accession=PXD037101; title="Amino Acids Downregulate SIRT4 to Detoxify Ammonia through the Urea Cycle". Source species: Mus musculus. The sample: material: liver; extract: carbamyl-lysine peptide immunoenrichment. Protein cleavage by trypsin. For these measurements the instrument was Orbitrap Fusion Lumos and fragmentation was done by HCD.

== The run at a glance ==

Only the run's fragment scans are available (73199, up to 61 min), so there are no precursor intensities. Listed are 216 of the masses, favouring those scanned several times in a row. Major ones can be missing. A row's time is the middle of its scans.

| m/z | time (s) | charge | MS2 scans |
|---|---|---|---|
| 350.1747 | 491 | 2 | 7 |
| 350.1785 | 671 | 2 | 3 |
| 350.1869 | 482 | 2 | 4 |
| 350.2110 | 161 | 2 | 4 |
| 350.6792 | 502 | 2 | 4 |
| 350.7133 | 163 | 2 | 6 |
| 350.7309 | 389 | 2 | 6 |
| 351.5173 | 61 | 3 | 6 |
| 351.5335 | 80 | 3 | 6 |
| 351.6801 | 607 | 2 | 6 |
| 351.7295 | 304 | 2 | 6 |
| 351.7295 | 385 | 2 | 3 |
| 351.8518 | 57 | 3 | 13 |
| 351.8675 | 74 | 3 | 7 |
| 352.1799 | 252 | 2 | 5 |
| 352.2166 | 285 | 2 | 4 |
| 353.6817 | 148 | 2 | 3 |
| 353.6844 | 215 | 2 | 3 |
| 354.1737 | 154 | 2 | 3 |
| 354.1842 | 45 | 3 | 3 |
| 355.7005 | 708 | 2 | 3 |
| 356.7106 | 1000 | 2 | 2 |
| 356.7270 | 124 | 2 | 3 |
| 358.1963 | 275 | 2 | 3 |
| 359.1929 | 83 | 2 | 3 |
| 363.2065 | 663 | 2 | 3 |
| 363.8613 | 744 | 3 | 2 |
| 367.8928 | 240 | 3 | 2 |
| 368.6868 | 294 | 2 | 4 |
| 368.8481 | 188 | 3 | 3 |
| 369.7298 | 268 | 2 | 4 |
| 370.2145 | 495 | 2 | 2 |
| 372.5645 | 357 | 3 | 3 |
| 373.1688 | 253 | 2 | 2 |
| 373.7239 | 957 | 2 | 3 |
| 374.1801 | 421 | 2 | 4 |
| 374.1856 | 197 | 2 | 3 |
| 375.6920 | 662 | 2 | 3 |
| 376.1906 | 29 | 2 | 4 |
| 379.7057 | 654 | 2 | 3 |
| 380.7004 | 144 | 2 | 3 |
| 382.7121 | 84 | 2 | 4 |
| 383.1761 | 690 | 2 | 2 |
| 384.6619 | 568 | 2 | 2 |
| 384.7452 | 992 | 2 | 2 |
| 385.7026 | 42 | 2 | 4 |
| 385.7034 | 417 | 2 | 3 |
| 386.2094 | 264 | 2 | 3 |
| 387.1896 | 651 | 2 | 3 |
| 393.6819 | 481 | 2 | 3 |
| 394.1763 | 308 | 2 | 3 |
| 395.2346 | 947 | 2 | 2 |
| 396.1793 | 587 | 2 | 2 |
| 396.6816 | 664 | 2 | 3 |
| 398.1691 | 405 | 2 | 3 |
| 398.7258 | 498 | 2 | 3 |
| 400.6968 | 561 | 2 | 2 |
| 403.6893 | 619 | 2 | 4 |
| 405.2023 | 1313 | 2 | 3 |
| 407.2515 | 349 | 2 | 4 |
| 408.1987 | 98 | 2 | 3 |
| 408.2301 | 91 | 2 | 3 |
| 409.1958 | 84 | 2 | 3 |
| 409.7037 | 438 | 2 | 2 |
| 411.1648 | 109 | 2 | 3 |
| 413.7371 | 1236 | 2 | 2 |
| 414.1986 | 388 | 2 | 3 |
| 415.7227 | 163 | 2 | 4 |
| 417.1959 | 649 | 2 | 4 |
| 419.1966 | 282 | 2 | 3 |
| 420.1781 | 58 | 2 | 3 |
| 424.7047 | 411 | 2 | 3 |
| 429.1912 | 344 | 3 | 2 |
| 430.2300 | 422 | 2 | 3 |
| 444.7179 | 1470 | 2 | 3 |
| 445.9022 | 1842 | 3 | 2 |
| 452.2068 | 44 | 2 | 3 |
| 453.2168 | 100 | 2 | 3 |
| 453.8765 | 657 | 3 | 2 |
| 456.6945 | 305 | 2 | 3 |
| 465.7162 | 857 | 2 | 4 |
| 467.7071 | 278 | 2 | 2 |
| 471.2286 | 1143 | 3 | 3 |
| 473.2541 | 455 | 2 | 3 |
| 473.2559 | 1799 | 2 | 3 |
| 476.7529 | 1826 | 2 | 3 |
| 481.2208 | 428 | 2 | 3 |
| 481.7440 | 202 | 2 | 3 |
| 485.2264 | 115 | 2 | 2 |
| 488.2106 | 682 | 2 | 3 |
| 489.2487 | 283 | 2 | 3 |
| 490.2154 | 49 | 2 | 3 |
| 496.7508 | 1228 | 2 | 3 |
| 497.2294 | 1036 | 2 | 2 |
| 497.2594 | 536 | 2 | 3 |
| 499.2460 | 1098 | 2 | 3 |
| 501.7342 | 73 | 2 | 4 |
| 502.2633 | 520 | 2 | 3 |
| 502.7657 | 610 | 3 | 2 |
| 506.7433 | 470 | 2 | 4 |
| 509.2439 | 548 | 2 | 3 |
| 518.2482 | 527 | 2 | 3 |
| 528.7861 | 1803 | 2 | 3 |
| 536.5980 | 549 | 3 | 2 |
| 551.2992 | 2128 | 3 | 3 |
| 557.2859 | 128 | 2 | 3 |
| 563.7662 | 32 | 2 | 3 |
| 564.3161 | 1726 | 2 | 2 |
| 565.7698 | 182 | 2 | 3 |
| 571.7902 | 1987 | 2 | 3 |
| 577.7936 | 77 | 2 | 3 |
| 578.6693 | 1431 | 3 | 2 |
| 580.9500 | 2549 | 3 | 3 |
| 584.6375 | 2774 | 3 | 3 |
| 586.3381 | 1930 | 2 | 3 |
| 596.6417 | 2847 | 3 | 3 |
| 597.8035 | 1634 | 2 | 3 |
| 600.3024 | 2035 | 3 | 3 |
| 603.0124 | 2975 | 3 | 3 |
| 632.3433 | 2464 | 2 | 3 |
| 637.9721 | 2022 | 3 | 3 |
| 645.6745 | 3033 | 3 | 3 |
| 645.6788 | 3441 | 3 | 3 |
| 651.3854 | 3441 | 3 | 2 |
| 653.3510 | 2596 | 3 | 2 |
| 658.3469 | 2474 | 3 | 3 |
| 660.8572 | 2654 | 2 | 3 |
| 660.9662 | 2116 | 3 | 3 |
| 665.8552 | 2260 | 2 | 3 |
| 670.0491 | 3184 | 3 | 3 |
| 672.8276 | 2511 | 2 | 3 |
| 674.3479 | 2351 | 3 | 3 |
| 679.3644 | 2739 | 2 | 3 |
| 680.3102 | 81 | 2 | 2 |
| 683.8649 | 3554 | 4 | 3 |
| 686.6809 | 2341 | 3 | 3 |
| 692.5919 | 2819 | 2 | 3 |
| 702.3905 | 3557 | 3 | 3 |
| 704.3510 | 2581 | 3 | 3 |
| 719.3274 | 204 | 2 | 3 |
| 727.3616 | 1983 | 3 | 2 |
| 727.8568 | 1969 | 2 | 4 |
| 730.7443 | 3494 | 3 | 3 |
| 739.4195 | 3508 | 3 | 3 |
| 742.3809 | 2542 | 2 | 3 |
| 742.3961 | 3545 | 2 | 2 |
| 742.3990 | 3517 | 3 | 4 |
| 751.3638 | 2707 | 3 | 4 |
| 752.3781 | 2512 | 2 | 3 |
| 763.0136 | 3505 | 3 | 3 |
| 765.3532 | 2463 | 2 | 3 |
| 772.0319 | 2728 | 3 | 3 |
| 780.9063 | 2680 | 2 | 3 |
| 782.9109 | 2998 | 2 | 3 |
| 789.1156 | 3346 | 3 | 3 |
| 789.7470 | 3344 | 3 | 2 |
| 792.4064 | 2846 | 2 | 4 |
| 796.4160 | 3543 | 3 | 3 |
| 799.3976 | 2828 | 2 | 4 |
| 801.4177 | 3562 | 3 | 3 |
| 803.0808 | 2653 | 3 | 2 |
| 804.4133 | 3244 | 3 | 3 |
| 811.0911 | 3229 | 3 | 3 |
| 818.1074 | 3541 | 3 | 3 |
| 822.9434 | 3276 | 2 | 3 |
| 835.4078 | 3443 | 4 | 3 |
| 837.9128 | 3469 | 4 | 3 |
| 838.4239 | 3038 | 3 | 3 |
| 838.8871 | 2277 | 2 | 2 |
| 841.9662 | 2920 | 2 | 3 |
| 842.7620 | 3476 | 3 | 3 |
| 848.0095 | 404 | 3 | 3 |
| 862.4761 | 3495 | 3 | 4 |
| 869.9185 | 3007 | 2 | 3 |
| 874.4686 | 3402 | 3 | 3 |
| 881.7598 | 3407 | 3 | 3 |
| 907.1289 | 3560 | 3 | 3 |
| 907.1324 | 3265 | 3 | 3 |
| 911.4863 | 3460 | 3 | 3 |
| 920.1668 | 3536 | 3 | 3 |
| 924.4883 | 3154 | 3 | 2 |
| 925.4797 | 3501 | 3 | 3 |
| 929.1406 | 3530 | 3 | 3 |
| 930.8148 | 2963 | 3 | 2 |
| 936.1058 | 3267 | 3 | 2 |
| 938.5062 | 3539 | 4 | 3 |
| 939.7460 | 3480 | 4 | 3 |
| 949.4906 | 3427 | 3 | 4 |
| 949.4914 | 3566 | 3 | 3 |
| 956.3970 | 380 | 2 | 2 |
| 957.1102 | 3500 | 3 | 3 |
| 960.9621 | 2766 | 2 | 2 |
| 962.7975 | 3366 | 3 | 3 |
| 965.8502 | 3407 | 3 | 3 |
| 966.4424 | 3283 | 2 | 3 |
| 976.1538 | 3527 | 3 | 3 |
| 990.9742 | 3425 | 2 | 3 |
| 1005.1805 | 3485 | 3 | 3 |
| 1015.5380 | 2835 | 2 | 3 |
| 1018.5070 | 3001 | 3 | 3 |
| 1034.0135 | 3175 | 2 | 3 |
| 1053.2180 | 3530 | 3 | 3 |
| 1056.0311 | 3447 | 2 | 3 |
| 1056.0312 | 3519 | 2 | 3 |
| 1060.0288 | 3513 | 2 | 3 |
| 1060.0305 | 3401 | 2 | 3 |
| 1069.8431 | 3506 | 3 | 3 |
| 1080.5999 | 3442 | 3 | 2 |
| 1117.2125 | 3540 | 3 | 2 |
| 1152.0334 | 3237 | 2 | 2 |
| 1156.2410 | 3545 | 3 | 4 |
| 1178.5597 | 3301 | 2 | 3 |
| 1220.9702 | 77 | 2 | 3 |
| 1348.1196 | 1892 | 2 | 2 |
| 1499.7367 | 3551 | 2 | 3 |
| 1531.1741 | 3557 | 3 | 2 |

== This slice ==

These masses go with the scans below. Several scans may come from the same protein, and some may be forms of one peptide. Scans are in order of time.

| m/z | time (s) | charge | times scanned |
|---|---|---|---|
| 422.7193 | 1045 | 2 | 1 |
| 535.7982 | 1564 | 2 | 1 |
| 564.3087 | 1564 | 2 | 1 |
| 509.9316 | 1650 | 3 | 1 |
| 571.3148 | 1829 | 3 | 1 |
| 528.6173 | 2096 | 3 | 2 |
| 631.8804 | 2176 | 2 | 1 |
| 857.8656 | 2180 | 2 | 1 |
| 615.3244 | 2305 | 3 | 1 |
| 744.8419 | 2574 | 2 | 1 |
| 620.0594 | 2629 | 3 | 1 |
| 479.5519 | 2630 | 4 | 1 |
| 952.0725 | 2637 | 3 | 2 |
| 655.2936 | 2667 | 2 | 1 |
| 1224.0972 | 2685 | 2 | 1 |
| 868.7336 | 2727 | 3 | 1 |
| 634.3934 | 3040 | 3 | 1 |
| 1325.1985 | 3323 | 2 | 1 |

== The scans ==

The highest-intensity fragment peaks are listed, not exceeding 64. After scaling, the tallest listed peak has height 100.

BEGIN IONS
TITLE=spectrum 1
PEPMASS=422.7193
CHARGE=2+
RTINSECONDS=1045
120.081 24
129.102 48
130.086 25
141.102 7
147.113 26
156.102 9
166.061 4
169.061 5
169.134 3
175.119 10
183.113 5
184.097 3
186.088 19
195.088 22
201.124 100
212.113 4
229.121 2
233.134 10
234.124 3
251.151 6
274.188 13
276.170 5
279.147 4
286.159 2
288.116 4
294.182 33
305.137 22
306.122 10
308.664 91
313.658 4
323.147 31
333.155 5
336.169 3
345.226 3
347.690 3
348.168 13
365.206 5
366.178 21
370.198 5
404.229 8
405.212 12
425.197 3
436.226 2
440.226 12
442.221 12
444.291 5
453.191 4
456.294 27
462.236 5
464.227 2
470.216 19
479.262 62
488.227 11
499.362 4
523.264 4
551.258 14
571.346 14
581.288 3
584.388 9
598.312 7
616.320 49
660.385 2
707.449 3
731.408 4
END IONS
Likeliest peptide: DIHGQFK (confidence 65%)
Assignments:
201.124 a2
308.664 y5^2
479.262 y4
616.320 y5
129.102 y1-H2O
294.182 y2
323.147 int. HGQ
147.113 y1
130.086 y1-NH3
120.081 imm F
195.088 int. HG
366.178 b3
186.088 int. GQ
470.216 int. HGQF
551.258 b5
348.168 b3-H2O
405.212 y3-NH3
404.229 y3-H2O
251.151 int. IH
462.236 y4-NH3
276.170 y2-H2O
365.206 y6^2
333.155 int. GQF
523.264 a5
229.121 b2

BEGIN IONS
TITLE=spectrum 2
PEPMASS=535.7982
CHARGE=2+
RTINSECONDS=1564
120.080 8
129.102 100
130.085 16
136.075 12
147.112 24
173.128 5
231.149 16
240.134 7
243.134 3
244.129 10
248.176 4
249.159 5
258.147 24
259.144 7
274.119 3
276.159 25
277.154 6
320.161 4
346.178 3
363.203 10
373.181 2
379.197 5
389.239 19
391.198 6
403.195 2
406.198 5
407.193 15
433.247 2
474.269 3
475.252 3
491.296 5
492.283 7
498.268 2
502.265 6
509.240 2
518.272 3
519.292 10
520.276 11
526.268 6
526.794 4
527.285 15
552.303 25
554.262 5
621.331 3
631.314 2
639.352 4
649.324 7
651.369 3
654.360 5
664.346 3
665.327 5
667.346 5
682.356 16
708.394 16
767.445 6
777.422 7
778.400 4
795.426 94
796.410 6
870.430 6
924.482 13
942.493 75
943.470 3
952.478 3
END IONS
Likeliest peptide: KFSGVYLEK (confidence 99%)
Assignments:
129.102 y1-H2O
942.493 y8
552.303 y4
276.159 y2
147.112 y1
258.147 y2-H2O
389.239 y3
130.085 y1-NH3
708.394 y6
682.356 b6
407.193 int. SGVY
527.285 p-NH3^2
924.482 b8
136.075 imm Y
244.129 int. SGV
363.203 b3
519.292 b5
120.080 imm F
259.144 b2-NH3
777.422 b7-H2O
277.154 int. YL
391.198 int. FSGV
502.265 b5-NH3
406.198 int. YLE
665.327 b6-NH3
491.296 a5
654.360 a6
249.159 int. YL-CO
320.161 int. GVY
526.794 p-H2O^2
248.176 a2
651.369 y5
243.134 int. LE
664.346 b6-H2O
346.178 b3-NH3
433.247 int. GVYL
403.195 b4-NH3

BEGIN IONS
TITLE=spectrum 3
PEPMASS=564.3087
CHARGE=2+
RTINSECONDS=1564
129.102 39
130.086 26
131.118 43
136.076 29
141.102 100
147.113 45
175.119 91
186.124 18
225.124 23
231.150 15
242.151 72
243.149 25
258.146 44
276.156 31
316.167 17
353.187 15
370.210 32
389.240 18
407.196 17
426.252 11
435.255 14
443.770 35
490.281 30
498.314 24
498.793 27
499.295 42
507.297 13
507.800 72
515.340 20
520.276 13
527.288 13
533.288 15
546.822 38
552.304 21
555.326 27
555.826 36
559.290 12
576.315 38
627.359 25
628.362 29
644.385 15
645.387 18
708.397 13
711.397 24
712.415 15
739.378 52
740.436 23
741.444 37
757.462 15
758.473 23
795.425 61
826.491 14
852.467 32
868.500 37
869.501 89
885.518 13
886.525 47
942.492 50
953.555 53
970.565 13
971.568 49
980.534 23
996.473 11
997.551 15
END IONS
Relative to scan 2, the neutral mass is about 57.02 Da heavier. The peaks in common include scan 2's y1, y2, y3, y4, y6 and y8. Shifted by that mass: that scan's b5 to 576.315, b6 to 739.378.
Likeliest peptide: K[+57.0215]FSGVYLEK (confidence 85%)
Assignments:
795.425 y7
739.378 b6
942.492 y8
147.113 y1
258.146 y2-H2O
129.102 y1-H2O
576.315 b5
852.467 b7
276.156 y2
136.076 imm Y
130.086 y1-NH3
552.304 y4
389.240 y3
407.196 int. SGVY
316.167 b2-NH3
708.397 y6
559.290 b5-NH3

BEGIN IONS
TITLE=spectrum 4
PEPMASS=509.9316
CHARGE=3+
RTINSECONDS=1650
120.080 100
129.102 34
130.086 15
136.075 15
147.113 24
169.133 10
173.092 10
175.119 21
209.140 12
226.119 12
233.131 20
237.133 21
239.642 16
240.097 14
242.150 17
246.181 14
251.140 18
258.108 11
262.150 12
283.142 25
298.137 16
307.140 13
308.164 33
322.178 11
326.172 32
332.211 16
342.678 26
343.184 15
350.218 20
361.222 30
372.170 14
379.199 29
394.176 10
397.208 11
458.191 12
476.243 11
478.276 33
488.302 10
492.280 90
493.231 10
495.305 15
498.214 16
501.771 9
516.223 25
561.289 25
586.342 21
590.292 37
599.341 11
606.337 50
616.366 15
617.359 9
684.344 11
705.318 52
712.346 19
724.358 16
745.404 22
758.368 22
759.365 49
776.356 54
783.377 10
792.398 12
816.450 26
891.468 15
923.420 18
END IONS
Likeliest peptide: SFHSGPVAEQEIVK (confidence 99%)
Assignments:
120.080 imm F
129.102 y1-H2O
816.450 y7
516.223 b5
147.113 y1
745.404 y6
712.346 b7
298.137 b6-H2O^2
498.214 b5-H2O
130.086 y1-NH3
616.366 y5
246.181 y2
372.170 b3
307.140 b6^2
458.191 int. AEQE
684.344 a7
397.208 int. PVAE
599.341 y5-NH3
783.377 b8
488.302 y4

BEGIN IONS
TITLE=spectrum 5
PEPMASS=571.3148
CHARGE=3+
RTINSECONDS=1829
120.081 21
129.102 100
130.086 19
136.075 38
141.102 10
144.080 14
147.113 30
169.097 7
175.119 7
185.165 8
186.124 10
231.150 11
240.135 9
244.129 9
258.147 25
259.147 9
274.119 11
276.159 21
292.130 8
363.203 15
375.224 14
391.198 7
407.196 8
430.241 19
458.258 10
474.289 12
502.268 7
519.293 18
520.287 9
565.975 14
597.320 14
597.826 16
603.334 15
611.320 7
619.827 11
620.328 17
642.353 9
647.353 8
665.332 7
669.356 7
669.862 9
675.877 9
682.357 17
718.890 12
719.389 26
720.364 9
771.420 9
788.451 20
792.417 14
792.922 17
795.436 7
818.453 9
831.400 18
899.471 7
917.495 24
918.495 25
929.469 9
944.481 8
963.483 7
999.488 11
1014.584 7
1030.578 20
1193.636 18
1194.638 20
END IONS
Against scan 2, this peptide measures about 641.34 Da heavier. Shared peaks include that scan's b3, b5, b6, y1 and y2. Shifted by that mass: scan 2's y3 to 1030.578 (y8 here), y4 to 1193.636 (y9 here).
Likeliest peptide: KFSGVYLEK[+57.0215]EVVEK (confidence 90%)
Assignments:
129.102 y1-H2O
136.075 imm Y
147.113 y1
918.495 y7+i
258.147 y2-H2O
917.495 y7
276.159 y2
120.081 imm F
1194.638 y9+i
1030.578 y8
788.451 y6
130.086 y1-NH3
519.293 b5
1193.636 y9
682.357 b6
792.922 y13^2+i
620.328 b10^2+i
597.826 y9^2+i
603.334 y5
363.203 b3
375.224 y3
597.320 y9^2
792.417 y13^2
718.890 b12^2
474.289 y4
619.827 b10^2
274.119 int. FSG-H2O
771.420 y6-NH3
244.129 int. SGV
669.862 b11^2+i
259.147 b2-NH3
407.196 int. SGVY
292.130 int. FSG
391.198 int. FSGV
502.268 b5-NH3
611.320 b10-NH3^2
669.356 b11^2
665.332 b6-NH3
795.436 b7
899.471 y7-H2O

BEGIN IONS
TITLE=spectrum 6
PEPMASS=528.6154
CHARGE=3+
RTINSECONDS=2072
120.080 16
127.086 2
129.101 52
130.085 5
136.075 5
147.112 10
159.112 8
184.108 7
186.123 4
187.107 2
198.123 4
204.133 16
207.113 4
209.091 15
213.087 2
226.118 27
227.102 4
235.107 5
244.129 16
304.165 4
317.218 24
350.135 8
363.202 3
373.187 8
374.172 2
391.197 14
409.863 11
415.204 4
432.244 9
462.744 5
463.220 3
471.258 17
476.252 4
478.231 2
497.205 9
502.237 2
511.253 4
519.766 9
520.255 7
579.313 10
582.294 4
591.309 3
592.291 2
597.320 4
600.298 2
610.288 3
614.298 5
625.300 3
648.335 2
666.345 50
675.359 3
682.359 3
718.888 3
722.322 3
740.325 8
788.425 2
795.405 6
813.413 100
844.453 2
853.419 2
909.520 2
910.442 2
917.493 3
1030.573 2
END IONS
Likeliest peptide: FSGVYLEKEVVEK[+57.0215] (confidence 30%)
Assignments:
120.080 imm F
204.133 y1
391.197 b4
432.244 y3
373.187 b4-H2O
136.075 imm Y
235.107 b2
462.744 b8^2
597.320 y9^2
207.113 a2
186.123 y1-H2O
363.202 a4
718.888 y12^2
675.359 y11^2
917.493 y7
1030.573 y8
187.107 y1-NH3

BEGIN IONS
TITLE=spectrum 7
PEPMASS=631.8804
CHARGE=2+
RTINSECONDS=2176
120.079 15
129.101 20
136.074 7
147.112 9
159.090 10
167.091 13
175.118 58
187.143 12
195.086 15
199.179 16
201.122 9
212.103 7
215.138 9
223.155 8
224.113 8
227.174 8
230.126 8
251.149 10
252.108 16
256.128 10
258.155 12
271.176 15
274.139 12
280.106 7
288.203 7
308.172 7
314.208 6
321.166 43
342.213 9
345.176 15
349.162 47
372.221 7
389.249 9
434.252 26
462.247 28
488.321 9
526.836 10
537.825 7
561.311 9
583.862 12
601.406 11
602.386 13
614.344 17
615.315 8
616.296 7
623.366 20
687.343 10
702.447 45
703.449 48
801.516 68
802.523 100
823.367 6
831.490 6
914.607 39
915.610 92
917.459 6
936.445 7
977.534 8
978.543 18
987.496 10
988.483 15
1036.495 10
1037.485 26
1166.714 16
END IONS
Likeliest peptide: PGGHLVTLVTLR (confidence 99%)
Assignments:
801.516 y7
175.118 y1
349.162 b4
702.447 y6
321.166 a4
914.607 y8
462.247 b5
434.252 a5
623.366 p-NH3^2
252.108 int. GGH
271.176 y2-NH3
601.406 y5
389.249 y3
561.311 b6
488.321 y4
308.172 int. GHL
372.221 y3-NH3
288.203 y2
212.103 b3
314.208 int. LVT

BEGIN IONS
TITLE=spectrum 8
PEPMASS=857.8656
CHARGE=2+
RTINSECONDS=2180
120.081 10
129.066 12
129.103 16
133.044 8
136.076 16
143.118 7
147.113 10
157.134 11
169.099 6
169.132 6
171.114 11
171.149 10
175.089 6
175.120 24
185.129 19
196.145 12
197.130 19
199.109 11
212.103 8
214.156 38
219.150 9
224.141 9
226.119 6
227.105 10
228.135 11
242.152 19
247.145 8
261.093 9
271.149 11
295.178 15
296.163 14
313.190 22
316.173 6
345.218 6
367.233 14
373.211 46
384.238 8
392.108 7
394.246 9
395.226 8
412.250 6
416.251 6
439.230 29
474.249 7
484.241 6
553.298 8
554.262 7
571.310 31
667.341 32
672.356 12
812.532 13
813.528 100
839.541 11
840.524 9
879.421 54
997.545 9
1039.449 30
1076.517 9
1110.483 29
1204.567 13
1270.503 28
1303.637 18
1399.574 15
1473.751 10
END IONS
Likeliest peptide: LAMEC[+57.0215]AC[+57.0215]PDIDTYR (confidence 99%)
Assignments:
879.421 y7
667.341 y5
1039.449 y8
1110.483 y9
439.230 y3
1270.503 y10
175.120 y1
185.129 b2
136.076 imm Y
1399.574 y11
157.134 a2
133.044 imm C(cam)
392.108 int. C[+57.0215]AC[+57.0215]
554.262 y4
316.173 b3

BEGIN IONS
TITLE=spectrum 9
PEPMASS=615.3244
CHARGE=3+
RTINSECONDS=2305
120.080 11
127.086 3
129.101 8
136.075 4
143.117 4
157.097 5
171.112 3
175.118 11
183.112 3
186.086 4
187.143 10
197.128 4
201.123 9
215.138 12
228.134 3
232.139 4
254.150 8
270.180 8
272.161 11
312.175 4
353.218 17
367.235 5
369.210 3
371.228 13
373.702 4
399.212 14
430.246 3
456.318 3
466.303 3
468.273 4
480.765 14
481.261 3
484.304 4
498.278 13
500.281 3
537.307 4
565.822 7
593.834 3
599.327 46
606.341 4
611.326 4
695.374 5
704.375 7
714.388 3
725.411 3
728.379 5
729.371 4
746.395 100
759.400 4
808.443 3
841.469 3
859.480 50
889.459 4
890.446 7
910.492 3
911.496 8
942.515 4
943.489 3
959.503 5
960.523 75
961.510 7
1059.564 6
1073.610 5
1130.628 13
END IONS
Likeliest peptide: EVVEK[+57.0215]AIQDAGC[+57.0215]QVLK (confidence 20%); else [+57.0215]-EVVEKAIQDAGC[+57.0215]QVLK (confidence 15%)
The peaks do not settle the modification site.
Assignments (best match):
201.123 a2
129.101 y1-H2O
890.446 y8
704.375 y6
695.374 b6-H2O
808.443 y14^2

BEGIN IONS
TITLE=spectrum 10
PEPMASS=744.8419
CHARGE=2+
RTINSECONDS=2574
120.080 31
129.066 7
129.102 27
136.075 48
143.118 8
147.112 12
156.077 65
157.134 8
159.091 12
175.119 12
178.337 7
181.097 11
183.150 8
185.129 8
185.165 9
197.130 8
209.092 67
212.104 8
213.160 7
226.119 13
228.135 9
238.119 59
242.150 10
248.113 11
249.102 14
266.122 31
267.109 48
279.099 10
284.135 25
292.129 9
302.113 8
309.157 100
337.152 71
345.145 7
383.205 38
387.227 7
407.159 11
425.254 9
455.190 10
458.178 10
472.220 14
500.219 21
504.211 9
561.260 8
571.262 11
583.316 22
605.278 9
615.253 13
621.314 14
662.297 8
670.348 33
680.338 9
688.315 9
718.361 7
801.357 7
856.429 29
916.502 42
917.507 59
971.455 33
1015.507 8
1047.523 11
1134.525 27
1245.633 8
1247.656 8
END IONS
Likeliest peptide: EPGAYDWSSIVQH (confidence 99%)
Assignments:
337.152 b4-H2O
209.092 b2-H2O
156.077 y1
136.075 imm Y
267.109 y2-NH3
383.205 y3
971.455 y8
670.348 y6
266.122 y2-H2O
856.429 y7
1134.525 y9
284.135 y2
583.316 y5
500.219 b5-H2O
226.119 int. PGA
159.091 imm W
407.159 int. GAYD
279.099 int. YD
504.211 int. PGAYD
185.165 int. IV-CO
292.129 int. GAY
228.135 int. VQ
302.113 int. DW
213.160 int. IV
129.066 int. GA

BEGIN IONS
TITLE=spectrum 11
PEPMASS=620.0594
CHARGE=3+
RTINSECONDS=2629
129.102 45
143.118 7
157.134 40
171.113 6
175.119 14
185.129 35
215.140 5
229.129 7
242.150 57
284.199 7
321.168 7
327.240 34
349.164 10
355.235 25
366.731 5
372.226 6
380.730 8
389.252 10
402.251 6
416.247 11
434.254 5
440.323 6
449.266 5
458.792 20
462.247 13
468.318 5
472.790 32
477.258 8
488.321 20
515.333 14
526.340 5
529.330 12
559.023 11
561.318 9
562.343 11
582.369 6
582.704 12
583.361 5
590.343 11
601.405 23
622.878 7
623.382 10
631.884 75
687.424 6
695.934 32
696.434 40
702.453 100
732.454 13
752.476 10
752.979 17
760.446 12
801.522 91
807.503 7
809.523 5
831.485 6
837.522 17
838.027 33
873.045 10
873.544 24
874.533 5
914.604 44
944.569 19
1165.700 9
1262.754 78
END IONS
Compared with scan 7, the neutral mass is about 595.41 Da heavier. Shared peaks include scan 7's y1, y3, y4, y5, y6, y7 and y8. Shifted by that mass: scan 7's b3 to 807.503 (b9 here), b4 to 944.569 (b10 here).
Likeliest peptide: LAGLLKPGGHLVTLVTLR (confidence 99%)
Assignments:
702.453 y6
801.522 y7
1262.754 y12
631.884 y12^2
242.150 b3
914.604 y8
696.434 y13^2+i
157.134 a2
185.129 b2
327.240 a4
838.027 y16^2+i
695.934 y13^2
472.790 b10^2
355.235 b4
601.405 y5
488.321 y4
944.569 b10
837.522 y16^2
752.979 y14^2+i
175.119 y1
462.247 int. PGGHL
582.704 y17^3+i
529.330 b11^2
349.164 int. PGGH
752.476 y14^2
873.045 y17^2
389.252 y3
623.382 y12-H2O^2+i
1165.700 y11
561.318 int. PGGHLV
284.199 int. GLL
143.118 int. GL-CO
622.878 y12-H2O^2
807.503 b9
687.424 y13-NH3^2
171.113 int. GL
372.226 y3-NH3
582.369 y17^3
440.323 a5
468.318 b5
526.340 y9^2
215.140 int. TL
583.361 y11^2

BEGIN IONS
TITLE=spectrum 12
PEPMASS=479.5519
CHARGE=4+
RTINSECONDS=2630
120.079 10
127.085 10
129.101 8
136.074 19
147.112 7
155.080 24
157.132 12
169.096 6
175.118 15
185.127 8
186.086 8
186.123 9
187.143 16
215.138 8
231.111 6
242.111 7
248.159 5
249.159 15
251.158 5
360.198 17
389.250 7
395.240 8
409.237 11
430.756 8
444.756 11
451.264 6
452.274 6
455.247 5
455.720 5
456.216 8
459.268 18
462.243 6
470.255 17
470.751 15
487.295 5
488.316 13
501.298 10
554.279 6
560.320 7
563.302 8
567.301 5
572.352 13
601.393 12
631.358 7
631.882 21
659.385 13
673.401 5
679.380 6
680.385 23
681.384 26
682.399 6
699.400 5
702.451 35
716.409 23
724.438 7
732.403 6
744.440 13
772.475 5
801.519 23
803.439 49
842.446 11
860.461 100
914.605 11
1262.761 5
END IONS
Relative to scan 11, this peptide measures about 57.02 Da heavier. Shared peaks include scan 11's y3, y4, y5, y6, y7, y8, y12 and y12^2. Shifted by that mass, divided by the ion's charge: scan 11's b10^2 to 501.298, y13^2 to 724.438.
Likeliest peptide: LAGLLK[+57.0215]PGGHLVTLVTLR (confidence 90%)
Assignments:
702.451 y6
801.519 y7
631.882 y12^2
175.118 y1
488.316 y4
601.393 y5
157.132 a2
914.605 y8
501.298 b10^2
186.123 y3-H2O^2
185.127 b2
724.438 y13^2
389.250 y3
451.264 int. HLVT
462.243 int. PGGHL
772.475 y14-NH3^2
1262.761 y12

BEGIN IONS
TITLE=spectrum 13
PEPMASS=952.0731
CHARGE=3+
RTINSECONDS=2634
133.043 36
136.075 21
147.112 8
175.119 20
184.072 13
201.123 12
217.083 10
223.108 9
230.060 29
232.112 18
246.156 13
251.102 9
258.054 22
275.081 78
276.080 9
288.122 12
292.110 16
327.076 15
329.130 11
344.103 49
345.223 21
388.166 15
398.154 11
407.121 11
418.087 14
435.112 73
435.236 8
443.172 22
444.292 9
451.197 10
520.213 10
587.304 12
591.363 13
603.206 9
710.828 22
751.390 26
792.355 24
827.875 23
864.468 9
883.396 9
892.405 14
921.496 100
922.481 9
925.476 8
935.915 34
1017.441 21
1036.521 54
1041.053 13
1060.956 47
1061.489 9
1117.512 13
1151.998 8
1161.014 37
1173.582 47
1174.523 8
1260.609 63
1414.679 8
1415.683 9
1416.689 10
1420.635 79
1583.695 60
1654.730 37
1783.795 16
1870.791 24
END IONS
Likeliest peptide: C[+57.0215]NC[+57.0215]VSLSYSEAYC[+57.0215]SHDGLC[+57.0215]FVVAR (confidence 99%)
Assignments:
921.496 y8
1420.635 y12
275.081 b2
435.112 b3
1260.609 y11
1583.695 y13
1036.521 y9
1060.956 y18^2
1173.582 y10
1161.014 y20^2
1654.730 y14
133.043 a1
935.915 y16^2
751.390 y6
792.355 y13^2
1870.791 y16
827.875 y14^2
710.828 y12^2
258.054 b2-NH3
345.223 y3
1017.441 y17^2
136.075 imm Y
175.119 y1
1783.795 y15
892.405 y15^2
418.087 b3-NH3
1117.512 y19^2
591.363 y5
246.156 y2
587.304 y10^2
201.123 int. SL
407.121 a3
217.083 int. SE
251.102 int. SY
603.206 b5-H2O
883.396 y15-H2O^2
864.468 y7
223.108 int. SY-CO
444.292 y4
1151.998 y20-H2O^2

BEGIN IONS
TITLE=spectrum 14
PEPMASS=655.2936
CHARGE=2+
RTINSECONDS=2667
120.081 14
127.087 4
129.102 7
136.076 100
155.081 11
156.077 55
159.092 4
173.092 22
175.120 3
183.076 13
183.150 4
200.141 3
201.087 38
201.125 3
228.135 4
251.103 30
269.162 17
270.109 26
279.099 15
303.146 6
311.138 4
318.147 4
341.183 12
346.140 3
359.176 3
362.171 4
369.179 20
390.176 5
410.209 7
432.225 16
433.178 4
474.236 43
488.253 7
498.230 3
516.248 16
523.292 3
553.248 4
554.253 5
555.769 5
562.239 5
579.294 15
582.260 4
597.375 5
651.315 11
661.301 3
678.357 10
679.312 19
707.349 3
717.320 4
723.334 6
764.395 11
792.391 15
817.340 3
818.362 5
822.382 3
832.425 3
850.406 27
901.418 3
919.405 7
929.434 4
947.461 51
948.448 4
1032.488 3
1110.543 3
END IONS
Likeliest peptide: DYLTTYYSFH (confidence 98%)
Assignments:
136.076 imm Y
156.077 y1
251.103 a2
516.248 y8^2
279.099 b2
120.081 imm F
303.146 y2
390.176 y3
553.248 y4
817.340 y6

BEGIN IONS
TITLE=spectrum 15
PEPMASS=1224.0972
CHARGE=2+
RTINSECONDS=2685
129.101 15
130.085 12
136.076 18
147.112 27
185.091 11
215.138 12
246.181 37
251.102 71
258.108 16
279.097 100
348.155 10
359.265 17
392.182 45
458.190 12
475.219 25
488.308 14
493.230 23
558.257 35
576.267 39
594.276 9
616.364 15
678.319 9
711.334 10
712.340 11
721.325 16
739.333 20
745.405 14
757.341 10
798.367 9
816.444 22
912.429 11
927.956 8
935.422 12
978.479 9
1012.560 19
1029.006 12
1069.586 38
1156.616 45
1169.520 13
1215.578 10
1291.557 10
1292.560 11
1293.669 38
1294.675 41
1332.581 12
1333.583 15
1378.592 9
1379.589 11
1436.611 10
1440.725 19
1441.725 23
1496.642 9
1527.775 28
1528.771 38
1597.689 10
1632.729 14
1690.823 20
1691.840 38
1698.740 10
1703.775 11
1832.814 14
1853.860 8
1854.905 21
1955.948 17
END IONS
Compared with scan 4, the neutral mass is about 919.41 Da heavier. Shared peaks include scan 4's y1, y2, y4, y5, y6 and y7. Shifted by that mass: scan 4's b3 to 1291.557 (b10 here).
Likeliest peptide: DYLTTYYSFHSGPVAEQEIVK (confidence 99%)
Assignments:
279.097 b2
251.102 a2
1156.616 y11
392.182 b3
1294.675 y12+i
576.267 b5-H2O
1691.840 y15+i
1528.771 y14+i
1293.669 y12
1069.586 y10
246.181 y2
1527.775 y14
147.112 y1
475.219 b4-H2O
1441.725 y13+i
493.230 b4
816.444 y7
739.333 b6-H2O
1690.823 y15
1012.560 y9
1440.725 y13
136.076 imm Y
359.265 y3
258.108 int. EQ
616.364 y5
129.101 y1-H2O
488.308 y4
745.405 y6
458.190 int. AEQE
215.138 int. LT
130.085 y1-NH3
1292.560 b10+i
1379.589 b11+i
1291.557 b10
1215.578 p-NH3^2
757.341 b6
1378.592 b11
594.276 b5

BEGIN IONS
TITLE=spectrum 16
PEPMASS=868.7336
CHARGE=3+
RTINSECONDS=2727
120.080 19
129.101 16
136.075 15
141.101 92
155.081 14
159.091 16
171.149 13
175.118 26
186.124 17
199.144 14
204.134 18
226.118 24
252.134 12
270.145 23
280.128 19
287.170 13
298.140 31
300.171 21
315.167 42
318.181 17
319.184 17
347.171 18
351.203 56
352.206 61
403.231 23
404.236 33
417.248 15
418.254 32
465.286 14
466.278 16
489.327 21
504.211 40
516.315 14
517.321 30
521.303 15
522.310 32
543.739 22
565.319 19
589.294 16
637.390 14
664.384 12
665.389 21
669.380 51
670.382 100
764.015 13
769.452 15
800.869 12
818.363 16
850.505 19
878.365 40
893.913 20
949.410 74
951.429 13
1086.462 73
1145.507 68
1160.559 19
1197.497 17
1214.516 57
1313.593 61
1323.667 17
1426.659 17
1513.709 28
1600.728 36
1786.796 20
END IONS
Likeliest peptide: K[+57.0215]EPGAYDWSSIVQHAC[+57.0215]ELEGDR (confidence 45%); else [+57.0215]-KEPGAYDWSSIVQHAC[+57.0215]ELEGDR (confidence 45%)
The peaks do not settle the modification site.
Assignments (best match):
949.410 y8
1086.462 y9
1145.507 y20^2
1313.593 y11
1214.516 y10
315.167 b2
878.365 y7
504.211 int. PGAYD
1600.728 y14
298.140 b2-NH3
1513.709 y13
175.118 y1
226.118 b4-H2O^2
543.739 y9^2
893.913 y15^2
1786.796 y15
347.171 y3
1197.497 y10-NH3
1426.659 y12
159.091 imm W
818.363 b7
589.294 y5
136.075 imm Y
155.081 int. PG
951.429 y16^2
287.170 a2
764.015 y20^3
800.869 y14^2

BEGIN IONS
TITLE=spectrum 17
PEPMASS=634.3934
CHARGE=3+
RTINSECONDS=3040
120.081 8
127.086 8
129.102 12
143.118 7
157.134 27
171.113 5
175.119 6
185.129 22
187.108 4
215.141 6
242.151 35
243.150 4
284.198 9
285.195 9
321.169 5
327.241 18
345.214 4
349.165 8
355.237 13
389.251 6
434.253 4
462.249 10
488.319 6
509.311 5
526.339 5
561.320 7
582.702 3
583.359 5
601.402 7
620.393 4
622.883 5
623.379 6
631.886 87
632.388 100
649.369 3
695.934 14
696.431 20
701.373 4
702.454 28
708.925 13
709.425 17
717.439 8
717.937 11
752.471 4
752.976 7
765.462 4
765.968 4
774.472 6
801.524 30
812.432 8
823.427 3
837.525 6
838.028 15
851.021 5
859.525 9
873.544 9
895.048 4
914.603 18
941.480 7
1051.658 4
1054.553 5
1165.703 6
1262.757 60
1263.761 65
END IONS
Against scan 12, this peptide measures about 14.02 Da lighter. Recurring here: that scan's y3, y4, y5, y6, y7, y8, y12 and y12^2. Moved by the same mass, divided by the ion's charge: that scan's y13^2 to 717.439.
Likeliest peptide: LAGLLK[+43.0058]PGGHLVTLVTLR (confidence 85%)
Assignments:
632.388 y12^2+i
631.886 y12^2
1263.761 y12+i
1262.757 y12
242.151 b3
801.524 y7
702.454 y6
157.134 a2
185.129 b2
914.603 y8
327.241 a4
709.425 y13-NH3^2+i
708.925 y13-NH3^2
355.237 b4
717.937 y13^2+i
462.249 int. PGGHL
285.195 int. LK[+43.0058]
284.198 int. GLL
349.165 int. PGGH
717.439 y13^2
143.118 int. GL-CO
601.402 y5
175.119 y1
215.141 int. TL
488.319 y4
1165.703 y11
623.379 y12-NH3^2
389.251 y3
526.339 y9^2
171.113 int. GL
622.883 y12-H2O^2
583.359 y11^2
765.968 y14-NH3^2+i
1051.658 y9
765.462 y14-NH3^2

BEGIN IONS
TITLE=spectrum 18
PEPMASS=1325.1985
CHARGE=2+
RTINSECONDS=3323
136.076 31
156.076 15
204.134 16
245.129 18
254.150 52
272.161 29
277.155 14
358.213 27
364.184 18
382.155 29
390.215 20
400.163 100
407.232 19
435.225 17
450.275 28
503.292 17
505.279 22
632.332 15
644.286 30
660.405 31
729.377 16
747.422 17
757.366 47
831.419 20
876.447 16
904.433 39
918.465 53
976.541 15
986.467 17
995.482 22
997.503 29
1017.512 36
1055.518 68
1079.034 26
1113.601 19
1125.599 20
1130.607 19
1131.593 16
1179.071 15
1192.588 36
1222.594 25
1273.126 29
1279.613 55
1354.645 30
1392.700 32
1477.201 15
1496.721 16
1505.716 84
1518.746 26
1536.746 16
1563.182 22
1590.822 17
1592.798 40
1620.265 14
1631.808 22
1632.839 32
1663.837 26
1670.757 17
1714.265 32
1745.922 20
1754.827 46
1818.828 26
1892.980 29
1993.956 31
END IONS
Likeliest peptide: FDHPFLFIIFEEHTQSPIFVGK at M+1 (confidence 45%); else FDHPFLFIIFEEHTQSPLFVGK at M+1 (confidence 45%)
The sequence fits with Ile and with Leu.
Assignments (best match):
400.163 b3
757.366 b6
904.433 b7
1017.512 b8
660.405 y6
1354.645 y12-NH3
644.286 b5
382.155 b3-H2O
450.275 y4
358.213 int. PFL
1518.746 y13
505.279 int. PFLF
1113.601 y10
1130.607 b9
986.467 b16-NH3^2
204.134 y2
976.541 y9

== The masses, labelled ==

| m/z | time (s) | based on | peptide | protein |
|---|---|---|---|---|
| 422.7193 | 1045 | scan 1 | DIHGQFK (uncertain) | - |
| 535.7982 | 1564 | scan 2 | KFSGVYLEK | Inmt |
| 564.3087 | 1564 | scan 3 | K[+57.0215]FSGVYLEK | Inmt |
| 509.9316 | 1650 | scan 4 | SFHSGPVAEQEIVK | Inmt |
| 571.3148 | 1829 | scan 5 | KFSGVYLEK[+57.0215]EVVEK | Inmt |
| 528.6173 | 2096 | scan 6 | FSGVYLEKEVVEK[+57.0215] (only a guess) | Inmt, if the peptide is right |
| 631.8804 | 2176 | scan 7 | PGGHLVTLVTLR | Inmt |
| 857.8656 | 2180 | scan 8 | LAMEC[+57.0215]AC[+57.0215]PDIDTYR | Inmt |
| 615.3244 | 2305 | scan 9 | EVVEK[+57.0215]AIQDAGC[+57.0215]QVLK (only a guess) | Inmt, if the peptide is right |
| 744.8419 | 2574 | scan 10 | EPGAYDWSSIVQH | Inmt |
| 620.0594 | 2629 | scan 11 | LAGLLKPGGHLVTLVTLR | Inmt |
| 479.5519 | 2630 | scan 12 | LAGLLK[+57.0215]PGGHLVTLVTLR | Inmt |
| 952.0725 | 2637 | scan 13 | C[+57.0215]NC[+57.0215]VSLSYSEAYC[+57.0215]SHDGLC[+57.0215]FVVAR | Inmt |
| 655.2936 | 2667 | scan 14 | DYLTTYYSFH | Inmt |
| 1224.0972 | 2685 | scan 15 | DYLTTYYSFHSGPVAEQEIVK | Inmt |
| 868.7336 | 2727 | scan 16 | K[+57.0215]EPGAYDWSSIVQHAC[+57.0215]ELEGDR (site uncertain) | Inmt |
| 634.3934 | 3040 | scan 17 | LAGLLK[+43.0058]PGGHLVTLVTLR | Inmt |
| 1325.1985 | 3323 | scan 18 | FDHPFLFIIFEEHTQSPIFVGK at M+1 (I or L uncertain) | Serpina1d (or a close relative) |

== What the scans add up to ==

- Scans 2, 3, 4, 5, 7, 8, 10, 11, 12, 13, 14, 15, 16 and 17: 11 peptides of Indolethylamine N-methyltransferase (Inmt, P40936). These scans cover residues 20-40, 101-122, 165-178, 184-201, 211-224 and 236-259 of its 264 residues. Scans 6 and 9 may belong here too.